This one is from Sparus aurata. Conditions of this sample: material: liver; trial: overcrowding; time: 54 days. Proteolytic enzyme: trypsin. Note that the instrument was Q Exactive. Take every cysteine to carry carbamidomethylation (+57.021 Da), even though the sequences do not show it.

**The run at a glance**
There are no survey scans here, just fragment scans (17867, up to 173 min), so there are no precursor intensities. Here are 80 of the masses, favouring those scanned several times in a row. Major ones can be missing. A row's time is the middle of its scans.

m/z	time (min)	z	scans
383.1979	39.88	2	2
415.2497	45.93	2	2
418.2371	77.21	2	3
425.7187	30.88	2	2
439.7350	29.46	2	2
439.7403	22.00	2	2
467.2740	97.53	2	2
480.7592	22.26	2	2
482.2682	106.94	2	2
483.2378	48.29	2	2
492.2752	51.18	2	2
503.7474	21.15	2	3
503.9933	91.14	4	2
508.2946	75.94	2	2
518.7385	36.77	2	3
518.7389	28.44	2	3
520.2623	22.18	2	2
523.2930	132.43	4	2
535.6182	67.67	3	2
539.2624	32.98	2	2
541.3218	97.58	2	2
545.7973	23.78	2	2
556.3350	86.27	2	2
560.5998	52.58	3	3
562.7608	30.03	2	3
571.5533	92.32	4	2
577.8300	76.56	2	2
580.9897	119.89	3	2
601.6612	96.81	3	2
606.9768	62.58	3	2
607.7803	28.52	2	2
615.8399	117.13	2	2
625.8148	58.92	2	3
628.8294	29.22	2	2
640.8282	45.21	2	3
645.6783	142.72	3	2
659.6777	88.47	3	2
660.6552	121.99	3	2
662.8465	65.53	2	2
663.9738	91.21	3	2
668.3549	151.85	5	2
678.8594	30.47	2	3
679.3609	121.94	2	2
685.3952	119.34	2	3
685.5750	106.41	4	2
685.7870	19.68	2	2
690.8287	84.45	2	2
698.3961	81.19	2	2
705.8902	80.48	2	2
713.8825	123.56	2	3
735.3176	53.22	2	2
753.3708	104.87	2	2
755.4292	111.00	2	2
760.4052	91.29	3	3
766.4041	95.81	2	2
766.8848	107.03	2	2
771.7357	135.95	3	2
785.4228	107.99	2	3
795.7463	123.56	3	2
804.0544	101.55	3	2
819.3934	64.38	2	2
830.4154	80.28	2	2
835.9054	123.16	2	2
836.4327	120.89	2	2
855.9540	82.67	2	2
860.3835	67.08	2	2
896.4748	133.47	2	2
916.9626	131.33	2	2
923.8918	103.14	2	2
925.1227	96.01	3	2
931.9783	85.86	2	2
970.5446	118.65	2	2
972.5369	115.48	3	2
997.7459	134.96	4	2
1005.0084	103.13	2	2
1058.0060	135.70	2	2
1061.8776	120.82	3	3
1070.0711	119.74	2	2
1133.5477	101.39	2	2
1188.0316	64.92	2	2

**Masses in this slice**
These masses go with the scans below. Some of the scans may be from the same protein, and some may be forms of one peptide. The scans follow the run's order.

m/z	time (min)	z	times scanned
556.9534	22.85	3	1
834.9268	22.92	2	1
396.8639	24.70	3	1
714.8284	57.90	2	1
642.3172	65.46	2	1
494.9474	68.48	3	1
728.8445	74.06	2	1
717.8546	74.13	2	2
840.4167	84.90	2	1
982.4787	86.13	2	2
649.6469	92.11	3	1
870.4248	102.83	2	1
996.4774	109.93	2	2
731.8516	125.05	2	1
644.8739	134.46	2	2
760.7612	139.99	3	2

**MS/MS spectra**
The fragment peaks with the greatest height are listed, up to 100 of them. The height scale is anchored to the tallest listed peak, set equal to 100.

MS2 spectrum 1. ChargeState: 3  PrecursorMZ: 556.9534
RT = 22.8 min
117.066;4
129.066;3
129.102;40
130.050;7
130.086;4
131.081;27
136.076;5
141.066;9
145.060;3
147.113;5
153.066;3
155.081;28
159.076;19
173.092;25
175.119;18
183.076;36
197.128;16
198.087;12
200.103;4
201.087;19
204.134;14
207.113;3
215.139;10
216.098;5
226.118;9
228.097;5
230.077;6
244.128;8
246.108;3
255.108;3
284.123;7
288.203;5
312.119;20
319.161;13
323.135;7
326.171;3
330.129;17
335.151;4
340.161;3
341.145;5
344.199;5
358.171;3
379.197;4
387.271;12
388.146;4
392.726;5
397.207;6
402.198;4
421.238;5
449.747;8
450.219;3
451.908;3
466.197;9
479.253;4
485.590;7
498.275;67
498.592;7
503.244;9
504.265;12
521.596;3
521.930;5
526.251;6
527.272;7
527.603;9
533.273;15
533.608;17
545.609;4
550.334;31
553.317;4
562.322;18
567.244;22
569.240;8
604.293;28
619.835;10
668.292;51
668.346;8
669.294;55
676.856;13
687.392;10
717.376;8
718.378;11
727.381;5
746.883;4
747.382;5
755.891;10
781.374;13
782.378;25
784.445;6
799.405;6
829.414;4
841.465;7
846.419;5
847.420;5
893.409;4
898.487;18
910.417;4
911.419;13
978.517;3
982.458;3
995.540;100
Top candidate: ASGTNDKPGGPHYVLR
Confidence: secure
From: L-glutamate gamma-semialdehyde dehydrogenase (ALDH4A1, A0A671VPN3)
Interpreted peaks: a2 = 131.081 | imm. Y = 136.076 | b2-H2O = 141.066 | b2 = 159.076 | y1 = 175.119 | b3-H2O = 198.087 | b3 = 216.098 | internal-SGT-H2O = 228.097 | internal-SGT = 246.108 | y2 = 288.203 | y5++ = 344.199 | internal-NDK = 358.171 | y3 = 387.271 | internal-GTND = 388.146 | y6++ = 392.726 | y7++ = 421.238 | y8++ = 449.747 | y9++ = 498.275 | y14+++ = 504.265 | y15+++ = 533.273 | y15+++ M+1 = 533.608 | y4 = 550.334 | y10++ = 562.322 | y11++ = 619.835 | y12-NH3++ = 668.346 | y12++ = 676.856 | y5 = 687.392 | y13-H2O++ = 718.378 | y13++ = 727.381 | y14-H2O++ = 746.883 | y14-NH3++ = 747.382 | y14++ = 755.891 | y6 = 784.445 | y15++ = 799.405 | y7 = 841.465 | y8 = 898.487 | y9-NH3 = 978.517 | b11 = 982.458 | y9 = 995.540
Probable second peptide in the scan: EAEITTM(ox)DGK [z=2] - y1 = 147.113 | b2 = 201.087 | y2 = 204.134 | y3 = 319.161 | b3 = 330.129 | y4 = 466.197 | y5 = 567.244 | y6 = 668.292 | y7 = 781.374 | y8 = 910.417

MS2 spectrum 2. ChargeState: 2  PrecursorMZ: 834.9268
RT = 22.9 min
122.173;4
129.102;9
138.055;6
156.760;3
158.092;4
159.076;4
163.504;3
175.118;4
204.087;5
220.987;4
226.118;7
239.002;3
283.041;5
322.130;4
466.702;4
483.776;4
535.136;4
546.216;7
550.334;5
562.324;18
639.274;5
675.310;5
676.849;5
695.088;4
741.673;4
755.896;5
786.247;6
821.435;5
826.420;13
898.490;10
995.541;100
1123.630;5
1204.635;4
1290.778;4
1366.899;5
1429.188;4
The same neutral mass as scan 1, at another charge and at about the same time. Shared peaks include that scan's b2, y1, y4, y8, y9, y10++, y12++ and y14++.
Top candidate: ASGTNDKPGGPHYVLR
Confidence: probable
From: L-glutamate gamma-semialdehyde dehydrogenase (ALDH4A1, A0A671VPN3)
Interpreted peaks: y1-NH3 = 158.092 | b2 = 159.076 | y1 = 175.118 | b6 = 546.216 | y4 = 550.334 | y10++ = 562.324 | y12++ = 676.849 | y14++ = 755.896 | precursor-NH3++ = 826.420 | y8 = 898.490 | y9 = 995.541 | y10 = 1123.630

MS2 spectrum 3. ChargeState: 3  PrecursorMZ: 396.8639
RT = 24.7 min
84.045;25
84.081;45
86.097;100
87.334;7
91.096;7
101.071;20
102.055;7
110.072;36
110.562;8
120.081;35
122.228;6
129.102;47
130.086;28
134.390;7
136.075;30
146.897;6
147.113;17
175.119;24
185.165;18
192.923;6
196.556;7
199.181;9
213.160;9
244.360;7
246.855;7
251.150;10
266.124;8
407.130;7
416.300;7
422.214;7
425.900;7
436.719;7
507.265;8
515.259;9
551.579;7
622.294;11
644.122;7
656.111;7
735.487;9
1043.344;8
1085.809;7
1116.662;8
Top candidate: TTNHLDGFQR
Confidence: probable
From: SAC1 like phosphatidylinositide phosphatase a (SACM1L, A0A671VH13)
Interpreted peaks: imm. Q-NH3 = 84.045 | imm. L/I = 86.097 | imm. Q = 101.071 | imm. H = 110.072 | imm. F = 120.081 | y1 = 175.119 | y7++ = 436.719 | y4 = 507.265 | y5 = 622.294

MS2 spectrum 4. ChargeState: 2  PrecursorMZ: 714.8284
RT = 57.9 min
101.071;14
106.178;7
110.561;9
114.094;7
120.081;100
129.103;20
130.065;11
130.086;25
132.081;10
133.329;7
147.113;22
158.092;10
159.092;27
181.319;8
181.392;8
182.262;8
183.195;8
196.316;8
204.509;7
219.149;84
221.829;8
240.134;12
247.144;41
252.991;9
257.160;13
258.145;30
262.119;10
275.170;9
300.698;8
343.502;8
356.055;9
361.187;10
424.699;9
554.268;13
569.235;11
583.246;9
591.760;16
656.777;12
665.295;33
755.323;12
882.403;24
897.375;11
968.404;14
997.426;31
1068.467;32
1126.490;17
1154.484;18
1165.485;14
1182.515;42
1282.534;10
Top candidate: VFNADAQEAWQK with a sodium ion in place of a proton (+21.982 Da); the site is not settled
Confidence: probable
From: Ba1 globin, like (HBE1, A0A671UR14)
Interpreted peaks: imm. Q = 101.071 | imm. F = 120.081 | y1-H2O = 129.103 | y1-NH3 = 130.086 | y1 = 147.113 | imm. W = 159.092 | a2 = 219.149 | b2 = 247.144 | y2-H2O = 257.160 | y2-NH3 = 258.145 | internal-FN = 262.119 | y2 = 275.170 | b3 = 361.187 | b5 = 569.235 | y10-NH3++ = 583.246 | y10++ = 591.760 | y11-NH3++ = 656.777 | y11++ = 665.295 | b8 = 897.375 | b9 = 968.404 | y8 = 997.426 | y9 = 1068.467 | a10 = 1126.490 | b10 = 1154.484 | y10-NH3 = 1165.485 | y10 = 1182.515 | b11 = 1282.534

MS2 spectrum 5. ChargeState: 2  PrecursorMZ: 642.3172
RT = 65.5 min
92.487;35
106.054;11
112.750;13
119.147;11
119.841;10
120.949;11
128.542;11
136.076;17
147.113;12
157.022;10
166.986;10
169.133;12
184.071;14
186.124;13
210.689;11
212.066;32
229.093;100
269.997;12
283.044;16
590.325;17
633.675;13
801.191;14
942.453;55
Top candidate: NNIPYFETSAK
Confidence: probable
From: RAB7a, member RAS oncogene family (RAB7A, A0A671VE81)
Interpreted peaks: imm. Y = 136.076 | y1 = 147.113 | b2-NH3 = 212.066 | b2 = 229.093 | y8 = 942.453

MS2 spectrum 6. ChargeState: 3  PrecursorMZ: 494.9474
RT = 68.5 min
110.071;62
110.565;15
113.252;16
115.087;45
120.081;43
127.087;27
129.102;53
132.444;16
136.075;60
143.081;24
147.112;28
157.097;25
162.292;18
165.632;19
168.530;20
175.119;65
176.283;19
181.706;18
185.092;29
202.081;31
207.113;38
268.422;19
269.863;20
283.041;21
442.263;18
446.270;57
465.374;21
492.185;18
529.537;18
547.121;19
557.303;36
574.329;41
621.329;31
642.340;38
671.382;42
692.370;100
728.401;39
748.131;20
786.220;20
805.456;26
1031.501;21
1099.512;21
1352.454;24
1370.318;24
Top candidate: KIDVGEIGPQALSR
Confidence: secure
From: Ba1 globin, like (HBE1, A0A671UR14)
Interpreted peaks: y1 = 175.119 | y4 = 446.270 | y5-NH3 = 557.303 | y5 = 574.329 | y12++ = 621.329 | b6 = 642.340 | y6 = 671.382 | y7 = 728.401

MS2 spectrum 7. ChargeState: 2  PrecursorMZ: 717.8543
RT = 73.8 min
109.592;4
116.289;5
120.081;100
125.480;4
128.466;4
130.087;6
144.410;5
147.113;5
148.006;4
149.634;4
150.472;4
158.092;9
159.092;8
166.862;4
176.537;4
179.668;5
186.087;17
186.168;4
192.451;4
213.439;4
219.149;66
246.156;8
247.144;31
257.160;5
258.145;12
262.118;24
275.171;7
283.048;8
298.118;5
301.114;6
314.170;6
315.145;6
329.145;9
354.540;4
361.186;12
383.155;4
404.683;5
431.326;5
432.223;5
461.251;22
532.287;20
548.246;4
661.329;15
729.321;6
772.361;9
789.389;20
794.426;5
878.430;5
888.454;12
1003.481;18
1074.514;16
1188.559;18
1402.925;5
Top candidate: VFNADVQEAWQK
Confidence: secure
From: a variant or close relative of Ba1 globin, like (HBE1, A0A671UR14)
Interpreted peaks: imm. F = 120.081 | y1-NH3 = 130.087 | y1 = 147.113 | internal-NA-CO = 158.092 | imm. W = 159.092 | internal-NA = 186.087 | a2 = 219.149 | b2 = 247.144 | y2-H2O = 257.160 | y2-NH3 = 258.145 | internal-FN = 262.118 | y2 = 275.171 | internal-NAD = 301.114 | internal-WQ = 315.145 | internal-QEA = 329.145 | b3 = 361.186 | b4 = 432.223 | y3 = 461.251 | y4 = 532.287 | y5 = 661.329 | y6-NH3 = 772.361 | y6 = 789.389 | y7 = 888.454 | y8 = 1003.481 | y9 = 1074.514 | y10 = 1188.559

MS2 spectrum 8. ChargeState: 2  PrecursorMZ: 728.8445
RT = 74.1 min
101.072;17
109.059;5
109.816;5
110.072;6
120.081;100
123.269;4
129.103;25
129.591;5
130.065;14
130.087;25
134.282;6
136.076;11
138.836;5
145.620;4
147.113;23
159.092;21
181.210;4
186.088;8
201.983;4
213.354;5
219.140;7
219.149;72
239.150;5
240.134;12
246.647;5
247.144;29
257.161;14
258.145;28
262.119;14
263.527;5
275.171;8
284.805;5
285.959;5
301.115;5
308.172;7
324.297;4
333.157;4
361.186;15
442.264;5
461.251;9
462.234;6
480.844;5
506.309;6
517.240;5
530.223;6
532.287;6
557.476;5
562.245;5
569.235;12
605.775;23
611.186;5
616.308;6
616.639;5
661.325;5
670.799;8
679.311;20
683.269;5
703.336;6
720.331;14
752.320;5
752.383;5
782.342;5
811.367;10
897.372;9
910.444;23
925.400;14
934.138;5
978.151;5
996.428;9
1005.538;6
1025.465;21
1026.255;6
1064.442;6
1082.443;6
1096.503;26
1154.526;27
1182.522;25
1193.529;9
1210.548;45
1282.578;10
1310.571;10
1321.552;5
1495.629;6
Compared with scan 7, this peptide measures about 21.98 Da heavier. The peaks in common include that scan's b2, b3, y1, y2, y3 and y4. Moved by the same mass: that scan's y6 to 811.367, y7 to 910.444, y8 to 1025.465, y9 to 1096.503, y10 to 1210.548.
Top candidate: VFNADVQEAWQK and a sodium ion in place of a proton (+21.982 Da), position not fixed by the fragments
Confidence: probable
From: a variant or close relative of Ba1 globin, like (HBE1, A0A671UR14)
Interpreted peaks: imm. Q = 101.072 | imm. F = 120.081 | y1-H2O = 129.103 | y1-NH3 = 130.087 | y1 = 147.113 | imm. W = 159.092 | internal-NA = 186.088 | a2 = 219.149 | b2 = 247.144 | y2-H2O = 257.161 | y2-NH3 = 258.145 | internal-FN = 262.119 | y2 = 275.171 | internal-NAD = 301.115 | internal-FNA = 333.157 | b3 = 361.186 | y3 = 461.251 | b5-NH3 = 530.223 | y4 = 532.287 | y10++ = 605.775 | y11-NH3++ = 670.799 | y11++ = 679.311 | precursor-NH3++ = 720.331 | y6 = 811.367 | y7 = 910.444 | b8 = 925.400 | b9 = 996.428 | y8 = 1025.465 | y9 = 1096.503 | a10 = 1154.526 | b10 = 1182.522 | y10-NH3 = 1193.529 | y10 = 1210.548 | a11 = 1282.578 | b11 = 1310.571

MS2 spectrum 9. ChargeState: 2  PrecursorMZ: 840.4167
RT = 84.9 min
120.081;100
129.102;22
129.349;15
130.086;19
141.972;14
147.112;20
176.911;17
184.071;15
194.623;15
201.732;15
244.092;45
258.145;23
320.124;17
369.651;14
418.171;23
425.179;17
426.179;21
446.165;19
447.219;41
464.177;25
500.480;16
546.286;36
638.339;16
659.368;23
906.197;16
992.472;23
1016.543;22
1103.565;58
Top candidate: SGFGDISTNAAIVANDK
Confidence: probable
From: a variant or close relative of Ba1 globin, like (HBE1, A0A671UR14)
Interpreted peaks: imm. F = 120.081 | y1-H2O = 129.102 | y1-NH3 = 130.086 | y1 = 147.112 | internal-FGD = 320.124 | b5-H2O = 446.165 | y4 = 447.219 | b5 = 464.177 | y5 = 546.286 | y6 = 659.368 | y10 = 1016.543 | y11 = 1103.565

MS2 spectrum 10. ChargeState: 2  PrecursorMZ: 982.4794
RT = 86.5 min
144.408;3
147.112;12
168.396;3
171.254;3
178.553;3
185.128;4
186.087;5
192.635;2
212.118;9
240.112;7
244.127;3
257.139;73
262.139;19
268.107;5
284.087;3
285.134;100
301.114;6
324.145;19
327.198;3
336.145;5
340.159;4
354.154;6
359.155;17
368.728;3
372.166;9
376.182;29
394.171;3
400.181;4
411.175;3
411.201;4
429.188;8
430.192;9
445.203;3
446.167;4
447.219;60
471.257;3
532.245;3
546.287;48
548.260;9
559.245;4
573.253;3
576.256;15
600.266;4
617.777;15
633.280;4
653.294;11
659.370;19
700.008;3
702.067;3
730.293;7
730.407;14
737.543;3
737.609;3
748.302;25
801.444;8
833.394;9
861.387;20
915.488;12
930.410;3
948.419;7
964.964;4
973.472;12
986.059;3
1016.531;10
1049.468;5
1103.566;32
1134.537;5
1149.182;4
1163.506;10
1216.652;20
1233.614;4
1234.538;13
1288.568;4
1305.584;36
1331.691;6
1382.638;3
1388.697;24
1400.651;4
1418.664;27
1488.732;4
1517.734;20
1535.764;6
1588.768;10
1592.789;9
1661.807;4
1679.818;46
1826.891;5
Relative to scan 9, the neutral mass is about 284.13 Da heavier. The peaks in common include scan 9's y1, y4, y5, y6, y10 and y11. Shifted by that mass: that scan's b5 to 748.302 (b7 here).
Top candidate: HFSGFGDISTNAAIVANDK
Confidence: secure
From: a variant or close relative of Ba1 globin, like (HBE1, A0A671UR14)
Interpreted peaks: y1 = 147.112 | internal-AI = 185.128 | internal-NA = 186.087 | y2-H2O = 244.127 | a2 = 257.139 | y2 = 262.139 | b2 = 285.134 | internal-AND = 301.114 | b3-H2O = 354.154 | y3-NH3 = 359.155 | b3 = 372.166 | y3 = 376.182 | internal-VAND = 400.181 | b4-H2O = 411.175 | b4 = 429.188 | y4-NH3 = 430.192 | y4 = 447.219 | y5 = 546.287 | a5 = 548.260 | b11-H2O++ = 573.253 | b5 = 576.256 | b12++ = 617.777 | b6 = 633.280 | b13++ = 653.294 | y6 = 659.370 | b7-H2O = 730.293 | y7 = 730.407 | b7 = 748.302 | y8 = 801.444 | a8 = 833.394 | b8 = 861.387 | y9 = 915.488 | b9-H2O = 930.410 | b9 = 948.419 | precursor-H2O++ = 973.472 | y10 = 1016.531 | b10 = 1049.468 | y11 = 1103.566 | b11 = 1163.506 | y12 = 1216.652 | b12 = 1234.538 | b13-NH3 = 1288.568 | b13 = 1305.584 | y14 = 1388.697 | b14-H2O = 1400.651 | b14 = 1418.664 | b15 = 1517.734 | y15 = 1535.764 | b16 = 1588.768 | y16 = 1592.789 | y17-H2O = 1661.807 | y17 = 1679.818 | y18 = 1826.891

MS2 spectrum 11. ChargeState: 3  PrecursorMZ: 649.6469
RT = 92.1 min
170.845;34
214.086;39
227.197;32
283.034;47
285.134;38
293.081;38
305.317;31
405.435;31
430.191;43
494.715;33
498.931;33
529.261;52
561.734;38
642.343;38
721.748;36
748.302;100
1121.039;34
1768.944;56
Top candidate: HFSGFGDISTNAAIVAN(-nh3)DK
Confidence: uncertain
From: a variant or close relative of Ba1 globin, like (HBE1, A0A671UR14), if the peptide is right
Interpreted peaks: b2 = 285.134 | y4 = 430.191 | y5 = 529.261 | y6 = 642.343 | b7 = 748.302

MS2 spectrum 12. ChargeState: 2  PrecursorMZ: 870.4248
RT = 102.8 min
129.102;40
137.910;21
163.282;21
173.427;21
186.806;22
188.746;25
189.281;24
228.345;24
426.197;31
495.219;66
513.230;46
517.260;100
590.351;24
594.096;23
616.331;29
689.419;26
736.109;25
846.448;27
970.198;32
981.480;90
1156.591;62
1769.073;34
Top candidate: (pyro)-QLSNSFVPMHVPSDAK
Confidence: probable
From: Ependymin-like 1 (LOC115570712, A0A671VR30)
Interpreted peaks: y1-H2O = 129.102 | b4 = 426.197 | b5-H2O = 495.219 | b5 = 513.230 | y5 = 517.260 | y6 = 616.331 | y9 = 981.480

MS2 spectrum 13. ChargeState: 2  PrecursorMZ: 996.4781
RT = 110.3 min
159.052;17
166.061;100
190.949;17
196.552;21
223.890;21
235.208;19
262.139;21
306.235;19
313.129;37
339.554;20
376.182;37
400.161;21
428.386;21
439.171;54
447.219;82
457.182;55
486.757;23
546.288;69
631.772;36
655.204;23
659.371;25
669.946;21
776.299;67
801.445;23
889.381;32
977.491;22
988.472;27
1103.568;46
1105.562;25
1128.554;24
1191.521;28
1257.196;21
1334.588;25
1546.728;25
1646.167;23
Against scan 10, the neutral mass is about 28.00 Da heavier. Recurring here: scan 10's y2, y3, y4, y5, y6, y8 and y11. Moved by the same mass: that scan's b2 to 313.129, b3 to 400.161, b4 to 457.182, b7 to 776.299, b8 to 889.381.
Top candidate: (fo)-HFSGFGDISTNAAIVANDK
Confidence: probable
From: a variant or close relative of Ba1 globin, like (HBE1, A0A671UR14)
Interpreted peaks: b1 = 166.061 | y2 = 262.139 | b2 = 313.129 | y3 = 376.182 | b3 = 400.161 | b4-H2O = 439.171 | y4 = 447.219 | b4 = 457.182 | y5 = 546.288 | b12++ = 631.772 | y6 = 659.371 | b7 = 776.299 | y8 = 801.445 | b8 = 889.381 | y11 = 1103.568

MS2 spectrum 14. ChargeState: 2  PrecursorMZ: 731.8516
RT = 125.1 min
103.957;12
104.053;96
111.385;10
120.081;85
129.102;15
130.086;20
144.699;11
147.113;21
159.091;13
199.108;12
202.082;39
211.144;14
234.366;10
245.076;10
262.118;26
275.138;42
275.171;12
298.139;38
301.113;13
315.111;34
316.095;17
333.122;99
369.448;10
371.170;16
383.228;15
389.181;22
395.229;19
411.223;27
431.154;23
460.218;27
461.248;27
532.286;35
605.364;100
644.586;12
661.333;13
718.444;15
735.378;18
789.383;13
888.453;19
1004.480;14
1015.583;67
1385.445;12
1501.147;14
Relative to scan 7, this peptide measures about 27.99 Da heavier. Shared peaks include that scan's y1, y2, y3, y4, y5, y6 and y7. Moved by the same mass: that scan's b2 to 275.138, b3 to 389.181, b4 to 460.218.
Top candidate: (fo)-VFNADVQEAWQK
Confidence: probable
From: a variant or close relative of Ba1 globin, like (HBE1, A0A671UR14)
Interpreted peaks: imm. F = 120.081 | y1-H2O = 129.102 | y1-NH3 = 130.086 | y1 = 147.113 | imm. W = 159.091 | b2 = 275.138 | y2 = 275.171 | internal-NAD = 301.113 | b3-H2O = 371.170 | b3 = 389.181 | b4 = 460.218 | y3 = 461.248 | y4 = 532.286 | y5 = 661.333 | y6 = 789.383 | y7 = 888.453

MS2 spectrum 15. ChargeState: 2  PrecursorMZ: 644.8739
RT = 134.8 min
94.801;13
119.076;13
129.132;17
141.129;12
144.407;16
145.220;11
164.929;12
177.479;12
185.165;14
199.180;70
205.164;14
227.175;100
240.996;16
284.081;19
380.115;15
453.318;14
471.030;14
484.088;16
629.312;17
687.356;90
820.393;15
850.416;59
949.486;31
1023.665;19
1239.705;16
Top candidate: LLIVYPWTQR
Confidence: probable
From: Ba1 globin, like (HBE1, A0A671UR14)
Interpreted peaks: a2 = 199.180 | b2 = 227.175 | y5 = 687.356 | y6 = 850.416 | y7 = 949.486

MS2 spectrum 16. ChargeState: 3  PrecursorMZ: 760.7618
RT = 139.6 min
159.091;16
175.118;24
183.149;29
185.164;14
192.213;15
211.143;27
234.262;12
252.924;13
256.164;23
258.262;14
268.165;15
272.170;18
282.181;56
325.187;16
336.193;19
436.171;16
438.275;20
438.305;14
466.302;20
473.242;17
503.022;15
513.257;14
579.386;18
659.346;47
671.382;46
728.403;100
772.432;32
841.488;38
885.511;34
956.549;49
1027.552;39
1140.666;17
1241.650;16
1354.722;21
Compared with scan 6, the neutral mass is about 797.44 Da heavier. Shared peaks include scan 6's y1, y6 and y7.
Top candidate: AAIVSLWGKIDVGEIGPQALSR
Confidence: probable
From: Ba1 globin, like (HBE1, A0A671UR14)
Interpreted peaks: imm. W = 159.091 | y1 = 175.118 | b3 = 256.164 | internal-IGP = 268.165 | y6++ = 336.193 | y6 = 671.382 | y7 = 728.403 | y8 = 841.488 | y10 = 1027.552 | y12 = 1241.650 | y13 = 1354.722

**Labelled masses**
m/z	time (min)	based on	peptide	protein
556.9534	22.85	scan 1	ASGTNDKPGGPHYVLR	ALDH4A1
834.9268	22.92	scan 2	ASGTNDKPGGPHYVLR	ALDH4A1
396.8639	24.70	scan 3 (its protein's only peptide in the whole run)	TTNHLDGFQR	SACM1L (rests on one peptide)
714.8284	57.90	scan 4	VFNADAQEAWQK plus a sodium ion in place of a proton (+21.982 Da), site not determined	HBE1
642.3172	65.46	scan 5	NNIPYFETSAK	RAB7A
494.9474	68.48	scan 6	KIDVGEIGPQALSR	HBE1
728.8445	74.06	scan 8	VFNADVQEAWQK with a sodium ion in place of a proton (+21.982 Da); the site is not settled	a variant or close relative of HBE1
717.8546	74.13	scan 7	VFNADVQEAWQK	a variant or close relative of HBE1
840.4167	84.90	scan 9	SGFGDISTNAAIVANDK	a variant or close relative of HBE1
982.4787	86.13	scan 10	HFSGFGDISTNAAIVANDK	a variant or close relative of HBE1
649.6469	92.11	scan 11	HFSGFGDISTNAAIVAN(-nh3)DK (only a guess)	a variant or close relative of HBE1, if the peptide is right
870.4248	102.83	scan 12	(pyro)-QLSNSFVPMHVPSDAK	Ependymin-like 1 (A0A671VR30)
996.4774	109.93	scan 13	(fo)-HFSGFGDISTNAAIVANDK	a variant or close relative of HBE1
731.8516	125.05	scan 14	(fo)-VFNADVQEAWQK	a variant or close relative of HBE1
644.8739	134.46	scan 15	LLIVYPWTQR	HBE1
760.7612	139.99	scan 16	AAIVSLWGKIDVGEIGPQALSR	HBE1

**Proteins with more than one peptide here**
- Scans 4, 6, 7, 8, 9, 10, 13, 14, 15 and 16: 7 peptides of Ba1 globin, like (HBE1, A0A671UR14) or of its close relatives. Scan 11 may belong here too.